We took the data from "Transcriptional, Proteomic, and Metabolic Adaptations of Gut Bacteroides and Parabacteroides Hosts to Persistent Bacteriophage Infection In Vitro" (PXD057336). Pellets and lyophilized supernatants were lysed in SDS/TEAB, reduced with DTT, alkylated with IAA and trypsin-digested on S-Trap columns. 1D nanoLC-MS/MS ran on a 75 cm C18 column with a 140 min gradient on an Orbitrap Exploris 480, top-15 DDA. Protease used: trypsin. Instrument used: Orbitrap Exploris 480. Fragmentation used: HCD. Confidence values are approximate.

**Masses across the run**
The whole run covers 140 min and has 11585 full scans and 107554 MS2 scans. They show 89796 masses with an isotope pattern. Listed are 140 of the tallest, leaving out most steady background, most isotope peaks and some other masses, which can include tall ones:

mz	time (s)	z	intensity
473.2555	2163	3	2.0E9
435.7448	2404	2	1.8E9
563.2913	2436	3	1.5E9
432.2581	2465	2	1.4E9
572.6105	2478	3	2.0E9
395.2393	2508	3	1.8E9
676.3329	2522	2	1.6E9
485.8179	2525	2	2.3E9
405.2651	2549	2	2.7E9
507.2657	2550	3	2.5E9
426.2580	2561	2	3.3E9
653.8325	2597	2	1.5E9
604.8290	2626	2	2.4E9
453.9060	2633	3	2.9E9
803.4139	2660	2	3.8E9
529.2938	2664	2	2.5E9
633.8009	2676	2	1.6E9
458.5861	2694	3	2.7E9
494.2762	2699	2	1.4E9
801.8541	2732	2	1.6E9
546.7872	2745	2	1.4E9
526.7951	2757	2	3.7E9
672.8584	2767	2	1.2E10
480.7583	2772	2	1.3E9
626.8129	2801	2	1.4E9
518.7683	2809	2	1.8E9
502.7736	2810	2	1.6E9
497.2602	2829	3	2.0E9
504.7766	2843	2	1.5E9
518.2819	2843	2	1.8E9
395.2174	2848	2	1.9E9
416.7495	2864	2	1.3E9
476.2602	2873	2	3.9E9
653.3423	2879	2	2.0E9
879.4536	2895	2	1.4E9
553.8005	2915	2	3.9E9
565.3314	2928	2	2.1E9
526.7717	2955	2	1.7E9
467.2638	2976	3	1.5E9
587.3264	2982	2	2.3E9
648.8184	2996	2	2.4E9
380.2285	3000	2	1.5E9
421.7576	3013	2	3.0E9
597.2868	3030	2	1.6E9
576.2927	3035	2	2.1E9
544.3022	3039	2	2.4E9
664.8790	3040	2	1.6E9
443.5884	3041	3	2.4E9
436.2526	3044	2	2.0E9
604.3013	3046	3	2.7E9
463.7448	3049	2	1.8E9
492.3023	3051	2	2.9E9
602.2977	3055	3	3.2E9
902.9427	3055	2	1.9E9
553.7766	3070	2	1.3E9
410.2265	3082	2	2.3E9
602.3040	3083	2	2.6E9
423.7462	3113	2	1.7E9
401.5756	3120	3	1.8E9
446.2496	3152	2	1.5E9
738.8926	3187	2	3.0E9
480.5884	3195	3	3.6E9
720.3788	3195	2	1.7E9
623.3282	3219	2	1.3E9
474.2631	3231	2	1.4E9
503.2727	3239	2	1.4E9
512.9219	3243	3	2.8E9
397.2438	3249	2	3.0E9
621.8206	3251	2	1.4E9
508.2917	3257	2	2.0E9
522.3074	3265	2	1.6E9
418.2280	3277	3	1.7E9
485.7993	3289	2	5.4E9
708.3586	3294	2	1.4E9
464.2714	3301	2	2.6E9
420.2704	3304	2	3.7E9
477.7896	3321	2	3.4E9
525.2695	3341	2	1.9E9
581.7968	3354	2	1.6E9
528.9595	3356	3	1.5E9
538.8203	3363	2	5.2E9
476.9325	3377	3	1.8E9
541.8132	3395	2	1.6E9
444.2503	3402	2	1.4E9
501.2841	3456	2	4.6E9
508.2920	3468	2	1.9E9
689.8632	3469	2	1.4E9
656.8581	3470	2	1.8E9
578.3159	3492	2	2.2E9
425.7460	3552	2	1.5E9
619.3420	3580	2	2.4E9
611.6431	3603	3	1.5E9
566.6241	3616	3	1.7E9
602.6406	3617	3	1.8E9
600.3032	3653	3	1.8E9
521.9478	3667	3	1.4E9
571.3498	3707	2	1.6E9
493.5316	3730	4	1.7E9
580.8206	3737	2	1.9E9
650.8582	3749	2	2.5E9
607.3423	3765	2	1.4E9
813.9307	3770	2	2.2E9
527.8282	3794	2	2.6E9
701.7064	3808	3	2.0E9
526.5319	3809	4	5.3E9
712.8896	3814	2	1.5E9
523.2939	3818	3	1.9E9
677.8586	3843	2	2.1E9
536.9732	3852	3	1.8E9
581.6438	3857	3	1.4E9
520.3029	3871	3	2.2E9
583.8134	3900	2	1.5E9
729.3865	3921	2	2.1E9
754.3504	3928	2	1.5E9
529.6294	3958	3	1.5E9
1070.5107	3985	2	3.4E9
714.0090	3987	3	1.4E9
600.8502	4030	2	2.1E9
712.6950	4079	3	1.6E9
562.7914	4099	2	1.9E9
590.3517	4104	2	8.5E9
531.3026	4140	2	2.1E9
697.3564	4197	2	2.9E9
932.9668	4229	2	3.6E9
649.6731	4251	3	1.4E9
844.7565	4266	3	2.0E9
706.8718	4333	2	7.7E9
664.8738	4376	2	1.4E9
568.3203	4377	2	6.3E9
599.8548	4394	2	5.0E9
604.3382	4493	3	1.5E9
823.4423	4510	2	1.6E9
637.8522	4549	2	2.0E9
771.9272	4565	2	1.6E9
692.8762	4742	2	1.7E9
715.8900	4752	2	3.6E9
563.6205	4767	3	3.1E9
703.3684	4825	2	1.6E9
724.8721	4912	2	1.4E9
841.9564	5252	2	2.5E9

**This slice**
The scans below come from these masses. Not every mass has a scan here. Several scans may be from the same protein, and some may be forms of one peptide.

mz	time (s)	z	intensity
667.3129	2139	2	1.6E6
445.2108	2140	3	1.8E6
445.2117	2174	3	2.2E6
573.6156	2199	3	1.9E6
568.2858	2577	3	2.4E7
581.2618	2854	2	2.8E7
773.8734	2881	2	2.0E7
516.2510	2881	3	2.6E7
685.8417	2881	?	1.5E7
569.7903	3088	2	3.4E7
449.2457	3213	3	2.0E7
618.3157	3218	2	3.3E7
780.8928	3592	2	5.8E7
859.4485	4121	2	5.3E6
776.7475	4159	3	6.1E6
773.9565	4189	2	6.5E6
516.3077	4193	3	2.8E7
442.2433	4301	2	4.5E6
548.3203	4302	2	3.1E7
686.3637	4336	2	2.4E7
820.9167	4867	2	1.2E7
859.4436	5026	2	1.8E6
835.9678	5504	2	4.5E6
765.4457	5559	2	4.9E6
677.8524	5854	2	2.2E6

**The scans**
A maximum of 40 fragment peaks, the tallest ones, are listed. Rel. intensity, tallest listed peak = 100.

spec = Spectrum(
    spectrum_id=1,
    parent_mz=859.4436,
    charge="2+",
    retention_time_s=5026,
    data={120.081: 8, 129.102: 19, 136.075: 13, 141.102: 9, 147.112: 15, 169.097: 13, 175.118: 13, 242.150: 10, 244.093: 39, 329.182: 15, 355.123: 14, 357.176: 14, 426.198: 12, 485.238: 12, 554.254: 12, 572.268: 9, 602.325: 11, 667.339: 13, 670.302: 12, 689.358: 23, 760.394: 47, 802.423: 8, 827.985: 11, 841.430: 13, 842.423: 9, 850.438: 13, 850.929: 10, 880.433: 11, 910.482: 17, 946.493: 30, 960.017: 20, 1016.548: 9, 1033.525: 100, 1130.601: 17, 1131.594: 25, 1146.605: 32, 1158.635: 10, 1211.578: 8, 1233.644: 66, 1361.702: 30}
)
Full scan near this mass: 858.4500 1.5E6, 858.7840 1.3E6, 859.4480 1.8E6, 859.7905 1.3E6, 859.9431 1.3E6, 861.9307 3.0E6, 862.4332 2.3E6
Ions assigned: 175.118 -> y1 +R, 602.325 -> y6, 689.358 -> y7 +S, 760.394 -> y8 +A, 946.493 -> y10 +SV, 1033.525 -> y11 +S, 1146.605 -> y12 +I, 1233.644 -> y13 +S, 1361.702 -> y14 +Q, 244.093 -> b3 +N[+0.9840]GA, 357.176 -> b4 +L, 485.238 -> b5 +Q, 572.268 -> b6 +S, 554.254 -> b6-H2O, 667.339 -> b7-H2O, 329.182 -> a4, 850.438 -> prec-H2O^2+, 850.929 -> prec-NH3^2+, 242.150 -> internal LQ
Sequences that fit: {"N[+0.9840]GALQSISSVASGGEIAR": "firm"}

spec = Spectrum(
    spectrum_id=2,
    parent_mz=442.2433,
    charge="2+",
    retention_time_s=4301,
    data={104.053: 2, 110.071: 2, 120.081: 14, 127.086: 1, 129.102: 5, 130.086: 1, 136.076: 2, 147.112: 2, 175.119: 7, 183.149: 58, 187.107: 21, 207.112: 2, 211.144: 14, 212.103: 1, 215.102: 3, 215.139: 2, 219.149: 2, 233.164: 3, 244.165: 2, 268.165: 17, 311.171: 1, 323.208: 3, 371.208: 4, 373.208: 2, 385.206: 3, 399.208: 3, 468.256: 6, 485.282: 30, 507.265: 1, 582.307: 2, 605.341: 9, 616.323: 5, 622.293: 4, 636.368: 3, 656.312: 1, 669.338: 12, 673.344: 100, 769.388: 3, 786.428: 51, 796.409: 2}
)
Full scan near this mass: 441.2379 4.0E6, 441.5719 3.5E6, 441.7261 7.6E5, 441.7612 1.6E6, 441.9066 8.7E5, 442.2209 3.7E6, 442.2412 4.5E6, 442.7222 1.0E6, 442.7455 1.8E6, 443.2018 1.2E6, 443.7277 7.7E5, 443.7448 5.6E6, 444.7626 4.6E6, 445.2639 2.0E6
Ions assigned: 175.119 -> y1 +R, 485.282 -> y4 +PNV, 616.323 -> y5 +M, 673.344 -> y6 +G, 786.428 -> y7 +L, 211.144 -> b2 +PL, 268.165 -> b3 +G, 399.208 -> b4 +M, 468.256 -> y4-NH3, 656.312 -> y6-NH3, 385.206 -> y7-NH3^2+, 183.149 -> a2, 371.208 -> a4, 212.103 -> internal PN, 311.171 -> internal PNV, 104.053 -> imm. M
Sequences that fit: {"PLGMPNVR": "firm"}

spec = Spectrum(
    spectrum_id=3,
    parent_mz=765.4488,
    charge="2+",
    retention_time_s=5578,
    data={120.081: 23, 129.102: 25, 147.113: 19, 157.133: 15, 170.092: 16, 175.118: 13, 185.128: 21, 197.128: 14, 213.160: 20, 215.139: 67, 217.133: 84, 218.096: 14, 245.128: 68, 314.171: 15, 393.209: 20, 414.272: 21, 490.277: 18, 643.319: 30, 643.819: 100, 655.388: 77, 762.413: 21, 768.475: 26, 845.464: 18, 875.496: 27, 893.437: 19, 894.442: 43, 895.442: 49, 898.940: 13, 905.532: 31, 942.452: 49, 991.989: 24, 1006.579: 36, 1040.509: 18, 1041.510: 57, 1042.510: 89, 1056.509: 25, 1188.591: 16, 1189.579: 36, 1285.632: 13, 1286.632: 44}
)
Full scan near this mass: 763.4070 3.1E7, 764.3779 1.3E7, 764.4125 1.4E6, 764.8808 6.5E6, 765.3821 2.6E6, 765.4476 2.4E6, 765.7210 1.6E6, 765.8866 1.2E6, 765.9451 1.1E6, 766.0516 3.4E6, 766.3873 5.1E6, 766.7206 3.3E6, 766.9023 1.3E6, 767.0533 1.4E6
Ions assigned: 175.118 -> y1 +R, 655.388 -> y6, 768.475 -> y7 +L, 905.532 -> y8 +H, 1006.579 -> y9 +T, 762.413 -> b7, 875.496 -> b8 +L, 393.209 -> b4-H2O
Sequences that fit: {"[-17.0265]-QVISITHLPQIAAR": "good"}

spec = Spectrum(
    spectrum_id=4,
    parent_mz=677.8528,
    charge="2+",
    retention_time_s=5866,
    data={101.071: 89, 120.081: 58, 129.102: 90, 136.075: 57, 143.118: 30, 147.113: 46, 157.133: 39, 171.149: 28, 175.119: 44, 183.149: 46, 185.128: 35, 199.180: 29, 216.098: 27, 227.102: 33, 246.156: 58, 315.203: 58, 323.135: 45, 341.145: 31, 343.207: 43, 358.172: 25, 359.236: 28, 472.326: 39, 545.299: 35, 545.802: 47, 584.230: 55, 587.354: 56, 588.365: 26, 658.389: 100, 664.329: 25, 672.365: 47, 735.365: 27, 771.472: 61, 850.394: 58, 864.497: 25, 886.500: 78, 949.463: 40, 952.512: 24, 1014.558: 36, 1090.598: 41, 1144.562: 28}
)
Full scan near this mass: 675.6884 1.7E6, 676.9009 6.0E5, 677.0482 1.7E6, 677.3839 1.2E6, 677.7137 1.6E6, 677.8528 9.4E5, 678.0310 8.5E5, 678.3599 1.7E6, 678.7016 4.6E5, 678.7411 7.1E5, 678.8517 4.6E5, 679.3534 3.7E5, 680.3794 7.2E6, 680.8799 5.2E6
Ions assigned: 175.119 -> y1 +R, 246.156 -> y2 +A, 359.236 -> y3 +I, 472.326 -> y4 +L, 587.354 -> y5 +D, 658.389 -> y6 +A, 771.472 -> y7 +L, 886.500 -> y8 +D, 1014.558 -> y9 +Q, 341.145 -> b3 +[-17.0265]-QTQ, 584.230 -> b5 +QD, 323.135 -> b3-H2O, 358.172 -> internal TQQ, 101.071 -> imm. Q
Sequences that fit: {"[-17.0265]-QTQQDLADLIAR": "firm"}

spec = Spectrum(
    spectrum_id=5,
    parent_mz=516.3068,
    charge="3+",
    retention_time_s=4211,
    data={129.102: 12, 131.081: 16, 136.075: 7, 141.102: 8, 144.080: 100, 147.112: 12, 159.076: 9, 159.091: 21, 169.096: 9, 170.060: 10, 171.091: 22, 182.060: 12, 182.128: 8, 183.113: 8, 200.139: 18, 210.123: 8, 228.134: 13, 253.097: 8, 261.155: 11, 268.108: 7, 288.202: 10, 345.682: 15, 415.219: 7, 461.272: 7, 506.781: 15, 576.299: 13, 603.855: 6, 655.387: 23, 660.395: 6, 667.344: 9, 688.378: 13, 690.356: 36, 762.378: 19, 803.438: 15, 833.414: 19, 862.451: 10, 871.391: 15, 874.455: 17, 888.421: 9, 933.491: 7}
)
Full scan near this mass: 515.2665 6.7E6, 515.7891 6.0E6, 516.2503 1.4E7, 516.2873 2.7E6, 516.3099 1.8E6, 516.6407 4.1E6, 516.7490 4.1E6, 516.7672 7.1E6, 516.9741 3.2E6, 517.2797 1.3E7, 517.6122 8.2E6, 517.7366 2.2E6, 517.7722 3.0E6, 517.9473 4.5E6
Ions assigned: 655.387 -> y6, 603.855 -> y11^2+, 660.395 -> y12^2+ +I, 228.134 -> b2 +QV, 210.123 -> b2-H2O, 200.139 -> a2
Sequences that fit: {"QVISITHLPQIAAR": "tentative"}

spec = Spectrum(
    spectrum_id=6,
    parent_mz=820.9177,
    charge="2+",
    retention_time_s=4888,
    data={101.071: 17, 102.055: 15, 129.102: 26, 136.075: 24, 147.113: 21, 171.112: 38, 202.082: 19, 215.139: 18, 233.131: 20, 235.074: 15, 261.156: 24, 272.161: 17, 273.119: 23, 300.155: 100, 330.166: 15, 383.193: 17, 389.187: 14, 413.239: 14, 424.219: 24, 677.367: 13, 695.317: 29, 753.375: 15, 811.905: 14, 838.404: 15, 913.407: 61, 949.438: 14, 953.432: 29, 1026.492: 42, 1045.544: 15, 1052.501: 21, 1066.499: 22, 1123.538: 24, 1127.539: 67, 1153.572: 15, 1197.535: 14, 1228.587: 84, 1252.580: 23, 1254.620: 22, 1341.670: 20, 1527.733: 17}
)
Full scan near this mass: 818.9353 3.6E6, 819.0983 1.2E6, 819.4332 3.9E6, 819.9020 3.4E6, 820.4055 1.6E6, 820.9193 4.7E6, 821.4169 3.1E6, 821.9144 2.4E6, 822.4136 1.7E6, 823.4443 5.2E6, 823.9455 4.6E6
Ions assigned: 147.113 -> y1 +K, 261.156 -> y2 +N, 424.219 -> y3 +Y, 753.375 -> y6 +DTL, 913.407 -> y7 +C[+57.0215], 1026.492 -> y8 +L, 1127.539 -> y9 +T, 1228.587 -> y10 +T, 1341.670 -> y11 +L, 1527.733 -> y13 +GE, 171.112 -> b2 +IG, 300.155 -> b3 +E, 413.239 -> b4 +L, 129.102 -> y1-H2O, 272.161 -> a3, 811.905 -> prec-H2O^2+, 215.139 -> internal LT, 330.166 -> internal DTL, 102.055 -> imm. E, 136.075 -> imm. Y
Sequences that fit: {"IGELTTLC[+57.0215]DTLYNK": "firm"}

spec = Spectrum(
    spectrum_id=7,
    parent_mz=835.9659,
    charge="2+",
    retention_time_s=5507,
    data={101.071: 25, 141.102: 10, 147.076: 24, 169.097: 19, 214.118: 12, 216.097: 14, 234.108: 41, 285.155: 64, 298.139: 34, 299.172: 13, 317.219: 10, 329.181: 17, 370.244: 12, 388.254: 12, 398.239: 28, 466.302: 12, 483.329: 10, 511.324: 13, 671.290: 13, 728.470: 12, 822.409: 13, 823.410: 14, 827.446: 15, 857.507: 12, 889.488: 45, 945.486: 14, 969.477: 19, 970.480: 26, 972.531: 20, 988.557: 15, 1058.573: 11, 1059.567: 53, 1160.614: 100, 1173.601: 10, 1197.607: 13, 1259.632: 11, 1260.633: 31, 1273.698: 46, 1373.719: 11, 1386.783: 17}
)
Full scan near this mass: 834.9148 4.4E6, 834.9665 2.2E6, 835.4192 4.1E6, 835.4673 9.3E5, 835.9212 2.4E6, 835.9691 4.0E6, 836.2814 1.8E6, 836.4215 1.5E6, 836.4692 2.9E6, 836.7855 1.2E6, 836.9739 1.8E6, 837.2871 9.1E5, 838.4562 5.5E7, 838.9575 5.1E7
Ions assigned: 317.219 -> y3 +GLK, 388.254 -> y4 +A, 728.470 -> y8, 857.507 -> y9 +E, 972.531 -> y10 +D, 1059.567 -> y11 +S, 1160.614 -> y12 +T, 1273.698 -> y13 +L, 1386.783 -> y14 +L, 285.155 -> b3 +VGQ, 398.239 -> b4 +L, 511.324 -> b5 +L, 370.244 -> y4-H2O, 483.329 -> a5, 299.172 -> internal GQL, 101.071 -> imm. Q
Sequences that fit: {"VGQLLTSDEGGLLAGLK": "firm"}

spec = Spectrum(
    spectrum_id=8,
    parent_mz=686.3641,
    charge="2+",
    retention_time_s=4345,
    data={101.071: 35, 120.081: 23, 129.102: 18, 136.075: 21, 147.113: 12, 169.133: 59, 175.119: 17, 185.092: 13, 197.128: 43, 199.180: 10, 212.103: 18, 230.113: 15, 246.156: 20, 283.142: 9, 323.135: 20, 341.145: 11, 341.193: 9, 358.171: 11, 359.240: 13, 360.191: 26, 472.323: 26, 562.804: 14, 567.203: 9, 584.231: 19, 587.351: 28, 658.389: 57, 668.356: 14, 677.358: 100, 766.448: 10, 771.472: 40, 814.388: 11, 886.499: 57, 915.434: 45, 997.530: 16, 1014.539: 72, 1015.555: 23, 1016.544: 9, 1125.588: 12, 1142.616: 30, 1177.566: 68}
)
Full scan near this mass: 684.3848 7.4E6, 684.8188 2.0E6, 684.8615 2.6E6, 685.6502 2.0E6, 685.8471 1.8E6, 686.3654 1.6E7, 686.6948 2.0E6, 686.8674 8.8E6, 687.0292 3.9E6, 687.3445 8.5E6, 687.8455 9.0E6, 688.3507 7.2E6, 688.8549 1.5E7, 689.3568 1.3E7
Against scan 4, the neutral mass is about 17.02 Da heavier. The peaks in common include that scan's y1, y2, y3, y4, y5, y6, y7 and y8. Shifted by that mass: that scan's b3 to 358.171.
Ions assigned: 175.119 -> y1 +R, 246.156 -> y2 +A, 359.240 -> y3 +I, 472.323 -> y4 +L, 587.351 -> y5 +D, 658.389 -> y6 +A, 771.472 -> y7 +L, 886.499 -> y8 +D, 1142.616 -> y10 +QQ, 230.113 -> b2 +QT, 358.171 -> b3 +Q, 997.530 -> y9-NH3, 1125.588 -> y10-NH3, 562.804 -> y10-H2O^2+, 212.103 -> b2-H2O, 341.145 -> b3-NH3, 584.231 -> b5-NH3, 101.071 -> a1, 677.358 -> prec-H2O^2+
Sequences that fit: {"QTQQDLADLIAR": "firm"}

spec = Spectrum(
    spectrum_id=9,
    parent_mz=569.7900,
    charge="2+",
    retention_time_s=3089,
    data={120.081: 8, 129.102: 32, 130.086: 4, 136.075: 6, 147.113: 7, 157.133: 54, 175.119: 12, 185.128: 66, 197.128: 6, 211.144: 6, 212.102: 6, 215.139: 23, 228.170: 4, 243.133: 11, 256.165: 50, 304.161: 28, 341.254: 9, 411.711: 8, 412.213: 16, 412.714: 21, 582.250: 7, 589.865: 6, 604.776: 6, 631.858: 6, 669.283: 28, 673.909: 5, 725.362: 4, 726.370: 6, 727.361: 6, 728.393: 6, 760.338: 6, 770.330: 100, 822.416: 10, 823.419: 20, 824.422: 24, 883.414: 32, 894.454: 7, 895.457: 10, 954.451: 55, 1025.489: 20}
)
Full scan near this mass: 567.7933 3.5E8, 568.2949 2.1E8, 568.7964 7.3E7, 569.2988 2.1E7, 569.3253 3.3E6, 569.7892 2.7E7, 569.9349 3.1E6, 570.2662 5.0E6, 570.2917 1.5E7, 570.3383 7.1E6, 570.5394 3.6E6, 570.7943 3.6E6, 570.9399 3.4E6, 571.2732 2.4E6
Ions assigned: 175.119 -> y1 +R, 304.161 -> y2 +E, 582.250 -> y4 +YD, 669.283 -> y5 +S, 770.330 -> y6 +T, 883.414 -> y7 +I, 954.451 -> y8 +A, 1025.489 -> y9 +A, 185.128 -> b2 +LA, 256.165 -> b3 +A, 157.133 -> a2, 228.170 -> a3, 197.128 -> internal IT-H2O, 215.139 -> internal IT, 136.075 -> imm. Y
Sequences that fit: {"LAAITSYDER": "firm"}

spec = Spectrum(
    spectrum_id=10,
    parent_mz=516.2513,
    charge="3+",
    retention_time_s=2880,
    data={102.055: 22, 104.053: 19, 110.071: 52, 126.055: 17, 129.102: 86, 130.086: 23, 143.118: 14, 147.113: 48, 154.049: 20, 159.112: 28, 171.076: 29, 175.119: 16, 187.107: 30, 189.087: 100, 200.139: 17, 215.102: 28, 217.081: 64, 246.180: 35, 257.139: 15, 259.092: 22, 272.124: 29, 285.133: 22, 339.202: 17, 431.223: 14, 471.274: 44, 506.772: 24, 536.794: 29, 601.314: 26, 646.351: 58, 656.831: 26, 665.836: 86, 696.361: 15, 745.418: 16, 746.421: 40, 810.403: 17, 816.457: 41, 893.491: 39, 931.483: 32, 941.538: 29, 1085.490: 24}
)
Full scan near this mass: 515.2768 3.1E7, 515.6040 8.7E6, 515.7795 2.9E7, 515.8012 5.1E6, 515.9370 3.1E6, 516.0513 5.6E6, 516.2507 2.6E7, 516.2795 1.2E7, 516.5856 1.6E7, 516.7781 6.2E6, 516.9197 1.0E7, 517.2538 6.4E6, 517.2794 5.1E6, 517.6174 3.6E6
Ions assigned: 147.113 -> y1 +K, 246.180 -> y2 +V, 941.538 -> y8, 471.274 -> y8^2+, 536.794 -> y9^2+ +M, 601.314 -> y10^2+ +E, 665.836 -> y11^2+ +E, 217.081 -> b2 +SE, 129.102 -> y1-H2O, 130.086 -> y1-NH3, 656.831 -> y11-H2O^2+, 189.087 -> a2, 259.092 -> internal EE, 696.361 -> internal PARIEE, 102.055 -> imm. E, 104.053 -> imm. M
Sequences that fit: {"SEEEMPARIEEVK": "fair", "SEEEMPARLEEVK": "speculative"}
The sequence fits with Ile and with Leu.
Probable co-eluting peptide: VDGLSLQNGK, charge 2, m/z 515.78; its peaks: 215.102 -> b2, 272.124 -> b3, 646.351 -> y6, 816.457 -> y8, 931.483 -> y9

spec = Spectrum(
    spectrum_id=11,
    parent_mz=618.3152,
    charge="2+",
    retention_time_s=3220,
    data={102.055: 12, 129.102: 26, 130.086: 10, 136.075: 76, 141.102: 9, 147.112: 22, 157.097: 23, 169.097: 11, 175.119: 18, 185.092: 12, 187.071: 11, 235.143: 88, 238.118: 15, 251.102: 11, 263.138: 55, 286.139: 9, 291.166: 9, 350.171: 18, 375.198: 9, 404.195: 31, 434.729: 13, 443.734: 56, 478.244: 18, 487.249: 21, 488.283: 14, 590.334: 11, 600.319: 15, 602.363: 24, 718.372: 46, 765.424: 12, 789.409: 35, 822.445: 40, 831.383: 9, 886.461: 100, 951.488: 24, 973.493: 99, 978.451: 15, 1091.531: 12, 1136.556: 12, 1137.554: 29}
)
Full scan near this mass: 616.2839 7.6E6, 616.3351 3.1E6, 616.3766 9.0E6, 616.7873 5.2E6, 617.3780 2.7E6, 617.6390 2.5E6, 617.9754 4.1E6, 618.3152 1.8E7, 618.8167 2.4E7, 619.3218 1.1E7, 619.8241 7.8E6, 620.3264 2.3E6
Ions assigned: 175.119 -> y1 +R, 375.198 -> y3 +AE, 488.283 -> y4 +L, 718.372 -> y6 +TE, 789.409 -> y7 +A, 886.461 -> y8 +P, 443.734 -> y8^2+, 973.493 -> y9 +S, 487.249 -> y9^2+, 1136.556 -> y10 +Y, 263.138 -> b2 +VY, 350.171 -> b3 +S, 434.729 -> y8-H2O^2+, 478.244 -> y9-H2O^2+, 235.143 -> a2, 141.102 -> internal PA-CO, 157.097 -> internal SP-CO, 169.097 -> internal PA, 185.092 -> internal SP, 251.102 -> internal YS, 102.055 -> imm. E, 136.075 -> imm. Y
Sequences that fit: {"VYSPATELAER": "firm"}

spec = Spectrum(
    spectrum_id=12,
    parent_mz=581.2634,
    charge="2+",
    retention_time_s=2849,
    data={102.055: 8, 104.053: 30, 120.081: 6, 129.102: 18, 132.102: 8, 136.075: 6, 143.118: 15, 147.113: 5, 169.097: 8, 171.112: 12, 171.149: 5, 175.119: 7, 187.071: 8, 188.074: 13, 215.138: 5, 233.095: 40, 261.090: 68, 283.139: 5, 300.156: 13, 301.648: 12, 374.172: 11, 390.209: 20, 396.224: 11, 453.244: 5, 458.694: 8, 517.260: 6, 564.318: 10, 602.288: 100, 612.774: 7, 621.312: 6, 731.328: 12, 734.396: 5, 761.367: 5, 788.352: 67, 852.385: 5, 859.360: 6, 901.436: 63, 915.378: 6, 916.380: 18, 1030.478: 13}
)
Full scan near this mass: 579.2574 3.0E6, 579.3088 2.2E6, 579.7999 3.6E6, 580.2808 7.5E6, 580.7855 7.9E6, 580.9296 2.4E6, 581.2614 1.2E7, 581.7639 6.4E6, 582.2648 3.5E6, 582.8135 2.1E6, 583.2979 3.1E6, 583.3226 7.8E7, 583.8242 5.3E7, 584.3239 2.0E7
Ions assigned: 175.119 -> y1 +R, 390.209 -> y4 +ASG, 602.288 -> y6 +PD, 301.648 -> y6^2+, 731.328 -> y7 +E, 788.352 -> y8 +G, 901.436 -> y9 +L, 1030.478 -> y10 +E, 261.090 -> b2 +ME, 374.172 -> b3 +L, 233.095 -> a2, 143.118 -> internal LG-CO, 171.112 -> internal LG, 187.071 -> internal GE, 300.156 -> internal ELG, 102.055 -> imm. E, 104.053 -> imm. M
Sequences that fit: {"MELGEPDASGR": "firm"}

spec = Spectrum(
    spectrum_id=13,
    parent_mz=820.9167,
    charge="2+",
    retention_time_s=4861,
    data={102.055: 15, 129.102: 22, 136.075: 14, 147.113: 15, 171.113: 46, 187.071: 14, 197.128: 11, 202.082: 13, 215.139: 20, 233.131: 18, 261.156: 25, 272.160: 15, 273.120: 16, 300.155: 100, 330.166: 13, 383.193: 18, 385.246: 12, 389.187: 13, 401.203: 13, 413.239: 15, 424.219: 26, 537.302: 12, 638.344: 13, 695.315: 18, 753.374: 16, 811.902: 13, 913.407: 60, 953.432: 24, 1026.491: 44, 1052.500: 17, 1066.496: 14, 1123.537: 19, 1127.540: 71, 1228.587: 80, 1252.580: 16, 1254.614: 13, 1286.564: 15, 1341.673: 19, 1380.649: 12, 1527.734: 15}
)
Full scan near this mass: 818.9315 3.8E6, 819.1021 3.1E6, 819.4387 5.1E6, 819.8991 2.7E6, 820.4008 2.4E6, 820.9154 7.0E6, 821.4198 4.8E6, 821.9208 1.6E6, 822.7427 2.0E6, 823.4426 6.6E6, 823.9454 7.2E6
The same precursor as scan 6 and at about the same time. The peaks in common include scan 6's y3, y6, y7, y8, y9, y10, y11 and y13.
Ions assigned: 147.113 -> y1 +K, 261.156 -> y2 +N, 424.219 -> y3 +Y, 537.302 -> y4 +L, 638.344 -> y5 +T, 753.374 -> y6 +D, 913.407 -> y7 +C[+57.0215], 1026.491 -> y8 +L, 1127.540 -> y9 +T, 1228.587 -> y10 +T, 1341.673 -> y11 +L, 1527.734 -> y13 +GE, 171.113 -> b2 +IG, 300.155 -> b3 +E, 413.239 -> b4 +L, 129.102 -> y1-H2O, 272.160 -> a3, 385.246 -> a4, 811.902 -> prec-H2O^2+, 187.071 -> internal GE, 197.128 -> internal LT-H2O, 215.139 -> internal LT, 330.166 -> internal DTL, 401.203 -> internal GELT, 102.055 -> imm. E, 136.075 -> imm. Y
Sequences that fit: {"IGELTTLC[+57.0215]DTLYNK": "firm"}
Probable co-eluting peptide: M[+15.9949]LQEAVDSLFDNSR, charge 2, m/z 820.88; its peaks: 389.187 -> b3, 953.432 -> y8, 1052.500 -> y9, 1123.537 -> y10, 1252.580 -> y11

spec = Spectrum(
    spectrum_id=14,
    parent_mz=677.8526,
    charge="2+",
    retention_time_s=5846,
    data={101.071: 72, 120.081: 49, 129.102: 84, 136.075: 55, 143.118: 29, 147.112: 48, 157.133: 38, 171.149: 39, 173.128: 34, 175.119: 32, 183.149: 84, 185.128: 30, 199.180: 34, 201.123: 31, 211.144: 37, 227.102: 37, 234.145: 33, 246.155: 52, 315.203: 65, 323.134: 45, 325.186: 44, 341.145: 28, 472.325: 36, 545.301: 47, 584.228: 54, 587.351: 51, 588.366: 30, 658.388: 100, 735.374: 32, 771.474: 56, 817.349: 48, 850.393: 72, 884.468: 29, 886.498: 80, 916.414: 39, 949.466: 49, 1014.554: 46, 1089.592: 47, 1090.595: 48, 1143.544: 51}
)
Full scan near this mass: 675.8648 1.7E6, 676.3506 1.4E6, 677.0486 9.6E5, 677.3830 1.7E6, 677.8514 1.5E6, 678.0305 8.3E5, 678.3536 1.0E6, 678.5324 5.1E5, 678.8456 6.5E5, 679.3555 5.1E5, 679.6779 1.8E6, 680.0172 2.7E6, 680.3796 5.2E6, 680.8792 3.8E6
The same precursor as scan 4 and at about the same time. Recurring here: scan 4's y1, y2, y4, y5, y6, y7, y8 and y9.
Ions assigned: 175.119 -> y1 +R, 246.155 -> y2 +A, 472.325 -> y4 +LI, 587.351 -> y5 +D, 658.388 -> y6 +A, 771.474 -> y7 +L, 886.498 -> y8 +D, 1014.554 -> y9 +Q, 341.145 -> b3 +[-17.0265]-QTQ, 584.228 -> b5 +QD, 323.134 -> b3-H2O, 101.071 -> imm. Q
Sequences that fit: {"[-17.0265]-QTQQDLADLIAR": "firm"}

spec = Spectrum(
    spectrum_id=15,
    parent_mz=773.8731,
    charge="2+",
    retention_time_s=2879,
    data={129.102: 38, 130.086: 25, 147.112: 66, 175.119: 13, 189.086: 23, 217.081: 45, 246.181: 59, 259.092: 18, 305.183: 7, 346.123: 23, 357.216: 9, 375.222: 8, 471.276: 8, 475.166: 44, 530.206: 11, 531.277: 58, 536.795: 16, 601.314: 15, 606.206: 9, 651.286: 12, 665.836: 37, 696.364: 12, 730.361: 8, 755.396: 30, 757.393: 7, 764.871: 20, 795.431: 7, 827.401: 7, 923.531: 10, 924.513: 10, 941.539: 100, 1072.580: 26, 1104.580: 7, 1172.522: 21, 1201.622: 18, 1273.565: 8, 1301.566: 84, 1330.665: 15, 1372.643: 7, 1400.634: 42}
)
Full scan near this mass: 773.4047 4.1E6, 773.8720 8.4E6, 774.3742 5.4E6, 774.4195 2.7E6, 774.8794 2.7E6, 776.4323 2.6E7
Ions assigned: 147.112 -> y1 +K, 246.181 -> y2 +V, 375.222 -> y3 +E, 941.539 -> y8, 471.276 -> y8^2+, 1072.580 -> y9 +M, 536.795 -> y9^2+, 1201.622 -> y10 +E, 601.314 -> y10^2+, 1330.665 -> y11 +E, 665.836 -> y11^2+, 730.361 -> y12^2+ +E, 217.081 -> b2 +SE, 346.123 -> b3 +E, 475.166 -> b4 +E, 606.206 -> b5 +M, 1172.522 -> b10, 1301.566 -> b11 +E, 651.286 -> b11^2+, 1400.634 -> b12 +V, 129.102 -> y1-H2O, 130.086 -> y1-NH3, 357.216 -> y3-H2O, 923.531 -> y8-H2O, 924.513 -> y8-NH3, 189.086 -> a2, 1273.565 -> a11, 1372.643 -> a12, 764.871 -> prec-H2O^2+, 259.092 -> internal EE, 696.364 -> internal PARIEE
Sequences that fit: {"SEEEMPARIEEVK": "fair", "SEEEMPARLEEVK": "speculative"}
The sequence fits with Ile and with Leu.

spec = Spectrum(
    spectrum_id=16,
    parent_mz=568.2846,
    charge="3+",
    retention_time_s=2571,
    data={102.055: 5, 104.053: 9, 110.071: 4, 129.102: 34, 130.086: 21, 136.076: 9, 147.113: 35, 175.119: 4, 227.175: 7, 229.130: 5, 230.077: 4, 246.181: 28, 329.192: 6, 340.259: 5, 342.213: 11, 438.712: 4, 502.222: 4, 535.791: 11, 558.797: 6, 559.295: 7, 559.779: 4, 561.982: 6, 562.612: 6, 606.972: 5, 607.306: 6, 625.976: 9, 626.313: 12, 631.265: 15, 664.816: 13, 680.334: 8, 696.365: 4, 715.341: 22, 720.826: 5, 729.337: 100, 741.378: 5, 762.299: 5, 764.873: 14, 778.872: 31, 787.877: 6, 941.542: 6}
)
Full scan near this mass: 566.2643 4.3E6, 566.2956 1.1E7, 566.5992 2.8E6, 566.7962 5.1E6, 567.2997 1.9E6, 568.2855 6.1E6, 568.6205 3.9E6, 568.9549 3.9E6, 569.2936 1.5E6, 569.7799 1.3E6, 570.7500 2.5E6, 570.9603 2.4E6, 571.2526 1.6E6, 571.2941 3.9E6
Ions assigned: 147.113 -> y1 +K, 246.181 -> y2 +V, 941.542 -> y8, 502.222 -> b4, 631.265 -> b5 +E, 664.816 -> b11^2+, 729.337 -> b12^2+ +E, 778.872 -> b13^2+ +V, 129.102 -> y1-H2O, 130.086 -> y1-NH3, 764.873 -> y13-H2O^2+, 720.826 -> b12-NH3^2+, 562.612 -> prec-NH3^3+, 696.365 -> internal PARIEE, 102.055 -> imm. E, 104.053 -> imm. M
Sequences that fit: {"RSEEEMPARIEEVK": "fair", "RSEEEMPARLEEVK": "speculative"}
The sequence fits with Ile and with Leu.

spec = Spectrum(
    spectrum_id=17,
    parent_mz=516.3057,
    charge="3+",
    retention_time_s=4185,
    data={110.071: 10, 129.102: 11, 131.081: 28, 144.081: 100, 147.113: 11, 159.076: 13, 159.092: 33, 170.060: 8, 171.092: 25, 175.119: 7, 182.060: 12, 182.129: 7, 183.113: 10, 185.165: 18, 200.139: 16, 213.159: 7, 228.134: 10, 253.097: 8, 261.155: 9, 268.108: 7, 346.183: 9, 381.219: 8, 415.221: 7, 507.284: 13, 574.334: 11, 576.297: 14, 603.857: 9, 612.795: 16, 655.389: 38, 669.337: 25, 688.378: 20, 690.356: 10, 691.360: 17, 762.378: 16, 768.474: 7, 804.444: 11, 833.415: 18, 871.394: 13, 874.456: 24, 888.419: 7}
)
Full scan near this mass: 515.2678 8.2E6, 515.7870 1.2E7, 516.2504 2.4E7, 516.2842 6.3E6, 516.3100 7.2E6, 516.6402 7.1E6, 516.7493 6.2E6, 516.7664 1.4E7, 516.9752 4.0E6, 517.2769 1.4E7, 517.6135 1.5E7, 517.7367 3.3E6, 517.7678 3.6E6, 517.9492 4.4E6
Compared with scan 3, the neutral mass is about 17.01 Da heavier. Shared peaks include scan 3's y1, y6 and y7.
Ions assigned: 175.119 -> y1 +R, 655.389 -> y6, 768.474 -> y7 +L, 603.857 -> y11^2+, 228.134 -> b2 +QV, 381.219 -> b7-H2O^2+, 200.139 -> a2, 110.071 -> imm. H
Sequences that fit: {"QVISITHLPQIAAR": "good"}

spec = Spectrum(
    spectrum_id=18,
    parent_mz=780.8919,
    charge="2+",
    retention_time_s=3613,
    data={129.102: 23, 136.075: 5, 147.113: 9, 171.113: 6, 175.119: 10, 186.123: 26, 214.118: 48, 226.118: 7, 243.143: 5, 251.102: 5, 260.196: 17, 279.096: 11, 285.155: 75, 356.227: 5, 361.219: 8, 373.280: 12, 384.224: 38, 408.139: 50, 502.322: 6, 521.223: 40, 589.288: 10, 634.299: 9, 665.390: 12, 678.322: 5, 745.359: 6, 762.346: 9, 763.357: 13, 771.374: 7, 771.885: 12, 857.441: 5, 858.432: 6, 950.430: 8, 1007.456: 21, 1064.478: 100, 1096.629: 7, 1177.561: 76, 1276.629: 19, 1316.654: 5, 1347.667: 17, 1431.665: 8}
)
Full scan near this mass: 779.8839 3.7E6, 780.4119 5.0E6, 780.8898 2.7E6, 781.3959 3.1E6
Ions assigned: 175.119 -> y1 +R, 361.219 -> y3 +SV, 678.322 -> y6 +AMD, 950.430 -> y9 +GNT, 1007.456 -> y10 +G, 1064.478 -> y11 +G, 1177.561 -> y12 +I, 589.288 -> y12^2+, 1276.629 -> y13 +V, 1347.667 -> y14 +A, 214.118 -> b2 +NV, 285.155 -> b3 +A, 384.224 -> b4 +V, 762.346 -> y7-NH3, 186.123 -> a2, 356.227 -> a4, 771.885 -> prec-H2O^2+, 171.113 -> internal VA
Sequences that fit: {"NVAVIGGGNTAMDSVR": "firm"}

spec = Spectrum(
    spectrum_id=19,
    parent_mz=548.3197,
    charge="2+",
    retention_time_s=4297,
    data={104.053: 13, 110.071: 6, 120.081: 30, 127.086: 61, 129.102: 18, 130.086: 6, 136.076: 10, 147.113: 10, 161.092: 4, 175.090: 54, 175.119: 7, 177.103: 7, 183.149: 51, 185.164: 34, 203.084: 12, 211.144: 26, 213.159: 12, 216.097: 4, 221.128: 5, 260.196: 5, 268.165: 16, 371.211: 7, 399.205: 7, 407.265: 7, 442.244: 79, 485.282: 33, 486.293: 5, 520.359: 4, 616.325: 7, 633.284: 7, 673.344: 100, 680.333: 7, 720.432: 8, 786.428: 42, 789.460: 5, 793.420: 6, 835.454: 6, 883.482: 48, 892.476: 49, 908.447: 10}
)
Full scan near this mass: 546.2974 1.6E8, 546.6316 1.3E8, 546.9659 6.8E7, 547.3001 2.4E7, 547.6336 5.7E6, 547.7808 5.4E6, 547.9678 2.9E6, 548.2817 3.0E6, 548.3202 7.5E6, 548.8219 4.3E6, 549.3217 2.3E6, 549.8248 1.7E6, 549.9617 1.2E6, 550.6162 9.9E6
Relative to scan 2, this peptide measures about 212.15 Da heavier. Recurring here: that scan's y1, y4, y5, y6 and y7.
Ions assigned: 175.119 -> y1 +R, 485.282 -> y4 +PNV, 616.325 -> y5 +M, 673.344 -> y6 +G, 786.428 -> y7 +L, 883.482 -> y8 +P, 442.244 -> y8^2+, 213.159 -> b2 +LV, 185.164 -> a2, 183.149 -> internal PL-CO, 211.144 -> internal PL, 268.165 -> internal PLG, 399.205 -> internal PLGM, 104.053 -> imm. M
Sequences that fit: {"LVPLGMPNVR": "firm"}
Probable co-eluting peptide: AMGDAELFIK, charge 2, m/z 547.78; its peaks: 147.113 -> y1, 203.084 -> b2, 260.196 -> y2, 407.265 -> y3, 720.432 -> y6, 835.454 -> y7, 892.476 -> y8

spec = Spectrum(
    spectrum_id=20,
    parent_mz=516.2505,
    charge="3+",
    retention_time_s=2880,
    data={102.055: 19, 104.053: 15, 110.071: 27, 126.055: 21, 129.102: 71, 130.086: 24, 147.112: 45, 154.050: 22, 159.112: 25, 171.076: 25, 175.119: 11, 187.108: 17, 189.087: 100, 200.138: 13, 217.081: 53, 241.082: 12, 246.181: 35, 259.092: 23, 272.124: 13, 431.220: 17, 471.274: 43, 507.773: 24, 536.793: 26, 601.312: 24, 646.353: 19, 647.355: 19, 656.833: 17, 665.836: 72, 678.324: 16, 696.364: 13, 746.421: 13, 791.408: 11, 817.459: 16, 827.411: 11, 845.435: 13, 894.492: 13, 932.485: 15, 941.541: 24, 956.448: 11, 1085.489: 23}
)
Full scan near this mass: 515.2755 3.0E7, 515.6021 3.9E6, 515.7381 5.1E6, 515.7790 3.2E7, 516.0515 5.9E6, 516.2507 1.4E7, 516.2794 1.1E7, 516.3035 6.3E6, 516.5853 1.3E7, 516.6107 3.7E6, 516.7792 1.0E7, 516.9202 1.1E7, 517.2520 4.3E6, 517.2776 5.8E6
Ions assigned: 147.112 -> y1 +K, 246.181 -> y2 +V, 941.541 -> y8, 471.274 -> y8^2+, 536.793 -> y9^2+ +M, 601.312 -> y10^2+ +E, 665.836 -> y11^2+ +E, 217.081 -> b2 +SE, 129.102 -> y1-H2O, 130.086 -> y1-NH3, 656.833 -> y11-H2O^2+, 189.087 -> a2, 241.082 -> internal EE-H2O, 259.092 -> internal EE, 696.364 -> internal PARIEE, 102.055 -> imm. E, 104.053 -> imm. M
Sequences that fit: {"SEEEMPARIEEVK": "fair", "SEEEMPARLEEVK": "speculative"}
The sequence fits with Ile and with Leu.

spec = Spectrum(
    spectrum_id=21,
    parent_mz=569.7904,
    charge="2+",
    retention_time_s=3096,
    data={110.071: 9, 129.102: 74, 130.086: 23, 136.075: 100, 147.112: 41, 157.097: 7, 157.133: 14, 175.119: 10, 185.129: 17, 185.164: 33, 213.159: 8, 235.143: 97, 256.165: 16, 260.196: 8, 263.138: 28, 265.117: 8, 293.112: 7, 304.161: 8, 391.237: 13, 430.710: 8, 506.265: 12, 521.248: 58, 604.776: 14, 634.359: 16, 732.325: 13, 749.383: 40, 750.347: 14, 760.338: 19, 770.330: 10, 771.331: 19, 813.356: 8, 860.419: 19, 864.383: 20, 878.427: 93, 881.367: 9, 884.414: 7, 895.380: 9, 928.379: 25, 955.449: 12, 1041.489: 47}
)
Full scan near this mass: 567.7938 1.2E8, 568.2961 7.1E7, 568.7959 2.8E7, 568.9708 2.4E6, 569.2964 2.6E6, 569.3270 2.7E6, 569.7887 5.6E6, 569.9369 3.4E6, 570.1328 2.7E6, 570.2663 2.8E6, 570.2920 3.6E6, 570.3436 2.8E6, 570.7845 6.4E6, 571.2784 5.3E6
Same precursor as scan 9 and at about the same time. The peaks in common include scan 9's b2, b3, y1, y2 and y6.
Ions assigned: 175.119 -> y1 +R, 304.161 -> y2 +E, 770.330 -> y6, 185.129 -> b2 +LA, 256.165 -> b3 +A, 157.133 -> a2, 136.075 -> imm. Y
Sequences that fit: {"LAAITSYDER": "fair", "YVRSEDELK": "speculative"}
More than one sequence is compatible with the scan.

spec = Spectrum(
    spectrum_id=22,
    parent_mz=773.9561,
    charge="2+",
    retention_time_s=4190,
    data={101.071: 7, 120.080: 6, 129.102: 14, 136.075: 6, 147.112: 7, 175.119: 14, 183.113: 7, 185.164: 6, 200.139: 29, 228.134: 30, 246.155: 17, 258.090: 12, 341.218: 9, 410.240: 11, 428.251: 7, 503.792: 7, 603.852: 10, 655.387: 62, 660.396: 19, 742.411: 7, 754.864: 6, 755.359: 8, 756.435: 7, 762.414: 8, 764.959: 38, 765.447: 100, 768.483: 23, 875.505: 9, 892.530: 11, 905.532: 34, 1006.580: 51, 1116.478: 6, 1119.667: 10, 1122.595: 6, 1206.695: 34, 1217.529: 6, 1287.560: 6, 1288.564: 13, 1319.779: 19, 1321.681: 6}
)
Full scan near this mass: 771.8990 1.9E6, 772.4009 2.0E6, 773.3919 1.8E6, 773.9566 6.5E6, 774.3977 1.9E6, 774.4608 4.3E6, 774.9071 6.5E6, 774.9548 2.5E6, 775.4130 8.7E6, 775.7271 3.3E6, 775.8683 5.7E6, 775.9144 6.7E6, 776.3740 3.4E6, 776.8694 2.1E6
Same neutral mass as scan 17, at another charge and at about the same time. The peaks in common include that scan's b2, y1, y6 and y11^2+.
Ions assigned: 175.119 -> y1 +R, 246.155 -> y2 +A, 655.387 -> y6, 905.532 -> y8 +HL, 1006.580 -> y9 +T, 503.792 -> y9^2+, 1119.667 -> y10 +I, 1206.695 -> y11 +S, 603.852 -> y11^2+, 1319.779 -> y12 +I, 660.396 -> y12^2+, 228.134 -> b2 +QV, 341.218 -> b3 +I, 428.251 -> b4 +S, 892.530 -> b8, 410.240 -> b4-H2O, 762.414 -> b7-NH3, 875.505 -> b8-NH3, 101.071 -> a1, 200.139 -> a2, 764.959 -> prec-H2O^2+, 765.447 -> prec-NH3^2+
Sequences that fit: {"QVISITHLPQIAAR": "firm"}

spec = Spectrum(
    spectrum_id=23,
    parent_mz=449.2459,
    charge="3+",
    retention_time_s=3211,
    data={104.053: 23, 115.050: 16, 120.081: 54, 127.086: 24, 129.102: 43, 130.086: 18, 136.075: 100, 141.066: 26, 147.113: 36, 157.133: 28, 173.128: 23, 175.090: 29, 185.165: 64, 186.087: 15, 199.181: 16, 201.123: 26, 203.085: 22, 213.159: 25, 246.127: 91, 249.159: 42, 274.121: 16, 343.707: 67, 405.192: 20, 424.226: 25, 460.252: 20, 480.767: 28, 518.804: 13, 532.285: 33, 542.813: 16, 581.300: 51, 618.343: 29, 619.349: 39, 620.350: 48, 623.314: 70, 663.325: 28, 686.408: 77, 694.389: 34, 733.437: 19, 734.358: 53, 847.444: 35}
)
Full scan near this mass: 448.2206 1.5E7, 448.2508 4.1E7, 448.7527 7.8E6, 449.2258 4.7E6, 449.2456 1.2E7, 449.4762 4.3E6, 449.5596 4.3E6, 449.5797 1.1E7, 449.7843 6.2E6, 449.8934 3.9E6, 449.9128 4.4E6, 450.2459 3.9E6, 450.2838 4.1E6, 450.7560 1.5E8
Ions assigned: 147.113 -> y1 +K, 532.285 -> y5, 663.325 -> y6 +M, 734.358 -> y7 +A, 847.444 -> y8 +L, 424.226 -> y8^2+, 480.767 -> y9^2+ +I, 115.050 -> b2 +GG, 186.087 -> b3 +A, 129.102 -> y1-H2O, 130.086 -> y1-NH3, 104.053 -> imm. M
Sequences that fit: {"GGATVILAMGDGRK": "firm"}

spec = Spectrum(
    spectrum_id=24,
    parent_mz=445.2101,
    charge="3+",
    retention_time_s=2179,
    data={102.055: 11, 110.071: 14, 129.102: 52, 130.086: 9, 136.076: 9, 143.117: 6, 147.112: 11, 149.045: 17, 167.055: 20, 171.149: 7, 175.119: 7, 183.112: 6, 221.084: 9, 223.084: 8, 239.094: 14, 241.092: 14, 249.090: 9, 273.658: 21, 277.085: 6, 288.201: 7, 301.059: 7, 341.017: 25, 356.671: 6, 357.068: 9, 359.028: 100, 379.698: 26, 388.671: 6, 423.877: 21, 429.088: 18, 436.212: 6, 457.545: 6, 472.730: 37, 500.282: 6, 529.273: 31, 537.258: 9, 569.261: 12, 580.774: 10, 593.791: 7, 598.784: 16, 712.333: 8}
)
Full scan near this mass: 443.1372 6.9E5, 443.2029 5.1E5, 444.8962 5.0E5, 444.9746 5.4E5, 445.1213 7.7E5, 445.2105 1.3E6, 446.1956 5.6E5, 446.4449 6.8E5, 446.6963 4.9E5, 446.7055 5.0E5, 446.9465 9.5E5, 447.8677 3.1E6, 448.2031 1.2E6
Ions assigned: 175.119 -> y1 +R, 273.658 -> y5^2+, 379.698 -> y7^2+ +PD, 472.730 -> y9^2+ +GE, 529.273 -> y10^2+ +L, 593.791 -> y11^2+ +E, 277.085 -> b2 +M[+15.9949]E, 249.090 -> a2, 423.877 -> prec-CH4SO^3+, 102.055 -> imm. E
Sequences that fit: {"M[+15.9949]ELGEPDASGRR": "firm"}

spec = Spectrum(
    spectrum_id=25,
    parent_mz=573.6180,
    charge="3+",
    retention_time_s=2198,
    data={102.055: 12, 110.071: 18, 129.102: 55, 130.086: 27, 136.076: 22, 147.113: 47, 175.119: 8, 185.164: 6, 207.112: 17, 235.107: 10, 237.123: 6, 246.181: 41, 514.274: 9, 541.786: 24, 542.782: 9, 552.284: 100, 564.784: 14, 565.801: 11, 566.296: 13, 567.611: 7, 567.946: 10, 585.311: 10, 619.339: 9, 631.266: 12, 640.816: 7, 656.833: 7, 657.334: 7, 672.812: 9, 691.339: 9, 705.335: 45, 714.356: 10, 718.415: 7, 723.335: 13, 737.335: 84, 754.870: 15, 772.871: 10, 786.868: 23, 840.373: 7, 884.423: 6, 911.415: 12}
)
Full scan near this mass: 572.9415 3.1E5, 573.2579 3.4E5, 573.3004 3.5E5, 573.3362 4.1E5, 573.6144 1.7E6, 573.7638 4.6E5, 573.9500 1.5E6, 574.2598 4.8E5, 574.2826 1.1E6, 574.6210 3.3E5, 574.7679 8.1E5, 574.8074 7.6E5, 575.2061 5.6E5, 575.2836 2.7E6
Ions assigned: 147.113 -> y1 +K, 246.181 -> y2 +V, 631.266 -> b5, 672.812 -> b11^2+, 737.335 -> b12^2+ +E, 786.868 -> b13^2+ +V, 129.102 -> y1-H2O, 130.086 -> y1-NH3, 772.871 -> y13-H2O^2+, 552.284 -> prec-CH4SO^3+, 567.611 -> prec-H2O^3+, 567.946 -> prec-NH3^3+, 102.055 -> imm. E
Sequences that fit: {"RSEEEM[+15.9949]PARIEEVK": "fair", "RSEEEM[+15.9949]PARLEEVK": "speculative"}
The sequence fits with Ile and with Leu.
Probable co-eluting peptide: RTANAAEQSAVSVNTAK, charge 3, m/z 573.30; its peaks: 514.274 -> b5, 585.311 -> b6, 619.339 -> y6, 714.356 -> b7

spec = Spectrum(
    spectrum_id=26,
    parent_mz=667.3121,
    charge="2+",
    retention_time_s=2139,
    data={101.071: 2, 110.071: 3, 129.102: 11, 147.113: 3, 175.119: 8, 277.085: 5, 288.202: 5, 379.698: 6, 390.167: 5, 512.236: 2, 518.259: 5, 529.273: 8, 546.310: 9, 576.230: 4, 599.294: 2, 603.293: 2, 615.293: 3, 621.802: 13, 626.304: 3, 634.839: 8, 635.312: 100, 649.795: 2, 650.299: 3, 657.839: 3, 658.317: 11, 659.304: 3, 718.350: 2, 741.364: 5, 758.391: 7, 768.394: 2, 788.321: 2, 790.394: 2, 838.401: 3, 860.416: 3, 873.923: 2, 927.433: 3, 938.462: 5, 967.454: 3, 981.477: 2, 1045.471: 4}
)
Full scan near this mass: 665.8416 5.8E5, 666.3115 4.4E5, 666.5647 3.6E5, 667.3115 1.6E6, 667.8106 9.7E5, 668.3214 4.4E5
The same neutral mass as scan 24, at another charge. The peaks in common include that scan's b2, y1, y7^2+ and y10^2+.
Ions assigned: 175.119 -> y1 +R, 546.310 -> y5, 758.391 -> y7 +PD, 379.698 -> y7^2+, 529.273 -> y10^2+ +LGE, 277.085 -> b2 +M[+15.9949]E, 390.167 -> b3 +L, 576.230 -> b5 +GE, 788.321 -> b7 +PD, 741.364 -> y7-NH3, 927.433 -> y9-NH3, 512.236 -> b5-CH4SO, 635.312 -> prec-CH4SO^2+, 658.317 -> prec-H2O^2+
Sequences that fit: {"M[+15.9949]ELGEPDASGRR": "good"}

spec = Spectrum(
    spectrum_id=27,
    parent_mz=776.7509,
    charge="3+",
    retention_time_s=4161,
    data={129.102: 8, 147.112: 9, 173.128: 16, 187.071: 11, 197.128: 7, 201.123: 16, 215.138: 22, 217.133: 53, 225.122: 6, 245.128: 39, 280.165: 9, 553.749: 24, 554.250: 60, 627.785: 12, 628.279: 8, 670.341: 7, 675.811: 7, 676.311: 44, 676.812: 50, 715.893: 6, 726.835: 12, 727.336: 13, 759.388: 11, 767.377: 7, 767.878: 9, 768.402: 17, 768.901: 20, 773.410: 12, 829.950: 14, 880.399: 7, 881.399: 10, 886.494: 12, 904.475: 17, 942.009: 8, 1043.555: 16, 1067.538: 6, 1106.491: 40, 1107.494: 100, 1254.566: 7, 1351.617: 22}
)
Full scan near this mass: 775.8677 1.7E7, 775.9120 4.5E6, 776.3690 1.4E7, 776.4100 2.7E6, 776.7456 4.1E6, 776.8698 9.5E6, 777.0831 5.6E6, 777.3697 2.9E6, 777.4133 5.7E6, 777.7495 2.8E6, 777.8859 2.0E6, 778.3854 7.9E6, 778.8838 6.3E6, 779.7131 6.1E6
Ions assigned: 147.112 -> y1 +K, 715.893 -> y12^2+, 773.410 -> y13^2+ +D, 829.950 -> y14^2+ +I, 886.494 -> y15^2+ +L, 1043.555 -> y18^2+ +GEQ, 670.341 -> b6, 129.102 -> y1-H2O, 942.009 -> y16-NH3^2+, 225.122 -> b2-H2O, 215.138 -> a2
Sequences that fit: {"ELGEQLIDVHSQHQNLLLNK": "good"}

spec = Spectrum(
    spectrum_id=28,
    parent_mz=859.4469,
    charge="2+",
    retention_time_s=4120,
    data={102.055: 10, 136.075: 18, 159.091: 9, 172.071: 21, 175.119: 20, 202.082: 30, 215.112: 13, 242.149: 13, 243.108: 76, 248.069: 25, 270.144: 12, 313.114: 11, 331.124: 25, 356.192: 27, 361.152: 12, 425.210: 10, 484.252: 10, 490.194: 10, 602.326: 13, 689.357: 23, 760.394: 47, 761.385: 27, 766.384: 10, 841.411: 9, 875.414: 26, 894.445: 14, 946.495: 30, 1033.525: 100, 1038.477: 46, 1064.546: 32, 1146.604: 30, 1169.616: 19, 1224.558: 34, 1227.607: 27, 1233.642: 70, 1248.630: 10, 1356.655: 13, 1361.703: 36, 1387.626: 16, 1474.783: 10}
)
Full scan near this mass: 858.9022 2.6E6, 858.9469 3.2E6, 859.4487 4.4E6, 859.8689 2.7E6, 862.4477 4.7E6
Ions assigned: 175.119 -> y1 +R, 602.326 -> y6, 689.357 -> y7 +S, 760.394 -> y8 +A, 946.495 -> y10 +SV, 1033.525 -> y11 +S, 1146.604 -> y12 +I, 1233.642 -> y13 +S, 1361.703 -> y14 +Q, 1474.783 -> y15 +L, 172.071 -> b2 +NG, 243.108 -> b3 +A, 356.192 -> b4 +L, 484.252 -> b5 +Q, 841.411 -> b9-NH3, 215.112 -> a3, 202.082 -> internal SGG, 242.149 -> internal LQ, 331.124 -> internal SGGE, 102.055 -> imm. E
Sequences that fit: {"NGALQSISSVASGGEIAR via the M+1 peak": "firm"}

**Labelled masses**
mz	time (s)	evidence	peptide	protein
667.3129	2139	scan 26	M[+15.9949]ELGEPDASGRR	Bifunctional dihydroorotate dehydrogenase B NAD binding subunit/NADPH-dependent glutamate synthase (A0A415N8D1)
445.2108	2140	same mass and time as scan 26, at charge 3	M[+15.9949]ELGEPDASGRR	Bifunctional dihydroorotate dehydrogenase B NAD binding subunit/NADPH-dependent glutamate synthase (A0A415N8D1)
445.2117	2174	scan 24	M[+15.9949]ELGEPDASGRR	Bifunctional dihydroorotate dehydrogenase B NAD binding subunit/NADPH-dependent glutamate synthase (A0A415N8D1)
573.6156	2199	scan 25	RSEEEM[+15.9949]PARIEEVK (I or L uncertain)	Bifunctional dihydroorotate dehydrogenase B NAD binding subunit/NADPH-dependent glutamate synthase (A0A415N8D1)
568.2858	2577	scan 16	RSEEEMPARIEEVK (I or L uncertain)	Bifunctional dihydroorotate dehydrogenase B NAD binding subunit/NADPH-dependent glutamate synthase (A0A415N8D1)
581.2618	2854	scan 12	MELGEPDASGR	Bifunctional dihydroorotate dehydrogenase B NAD binding subunit/NADPH-dependent glutamate synthase (A0A415N8D1)
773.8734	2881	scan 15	SEEEMPARIEEVK (I or L uncertain)	Bifunctional dihydroorotate dehydrogenase B NAD binding subunit/NADPH-dependent glutamate synthase (A0A415N8D1)
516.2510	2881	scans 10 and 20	SEEEMPARIEEVK (I or L uncertain)	Bifunctional dihydroorotate dehydrogenase B NAD binding subunit/NADPH-dependent glutamate synthase (A0A415N8D1)
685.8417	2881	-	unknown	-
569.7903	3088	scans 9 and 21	LAAITSYDER	recN
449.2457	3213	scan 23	GGATVILAMGDGRK	Bifunctional dihydroorotate dehydrogenase B NAD binding subunit/NADPH-dependent glutamate synthase (A0A415N8D1)
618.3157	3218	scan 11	VYSPATELAER	recN
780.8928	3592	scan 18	NVAVIGGGNTAMDSVR	Bifunctional dihydroorotate dehydrogenase B NAD binding subunit/NADPH-dependent glutamate synthase (A0A415N8D1)
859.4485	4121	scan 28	NGALQSISSVASGGEIAR via the M+1 peak	recN
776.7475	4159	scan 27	ELGEQLIDVHSQHQNLLLNK	recN
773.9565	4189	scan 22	QVISITHLPQIAAR	recN
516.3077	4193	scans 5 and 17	QVISITHLPQIAAR	recN
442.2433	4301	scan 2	PLGMPNVR	recN
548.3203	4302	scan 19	LVPLGMPNVR	recN
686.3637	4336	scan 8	QTQQDLADLIAR	recN
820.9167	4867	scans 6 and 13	IGELTTLC[+57.0215]DTLYNK	recN
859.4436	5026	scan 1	N[+0.9840]GALQSISSVASGGEIAR	recN
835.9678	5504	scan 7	VGQLLTSDEGGLLAGLK	recN
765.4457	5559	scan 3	[-17.0265]-QVISITHLPQIAAR	recN
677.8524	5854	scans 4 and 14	[-17.0265]-QTQQDLADLIAR	recN

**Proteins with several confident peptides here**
- Scans 1, 2, 3, 4, 6, 7, 8, 9, 11, 13, 14, 17, 19, 22, 27 and 28: 10 peptides of DNA repair protein RecN (recN, A0A6N2W079, Bacteroides intestinalis). These scans cover residues 118-137, 167-178, 229-245, 257-267, 332-355, 382-391, 419-436 and 484-497 of its 554 residues. Scans 5 and 21 may belong here too.
- Scans 10, 12, 15, 16, 18, 20, 23, 24, 25 and 26: 6 peptides of Bifunctional dihydroorotate dehydrogenase B NAD binding subunit/NADPH-dependent glutamate synthase (DWZ95_12050, A0A415N8D1, Bacteroides intestinalis). These scans cover residues 589-604, 620-633, 667-678 and 744-757 of its 768 residues.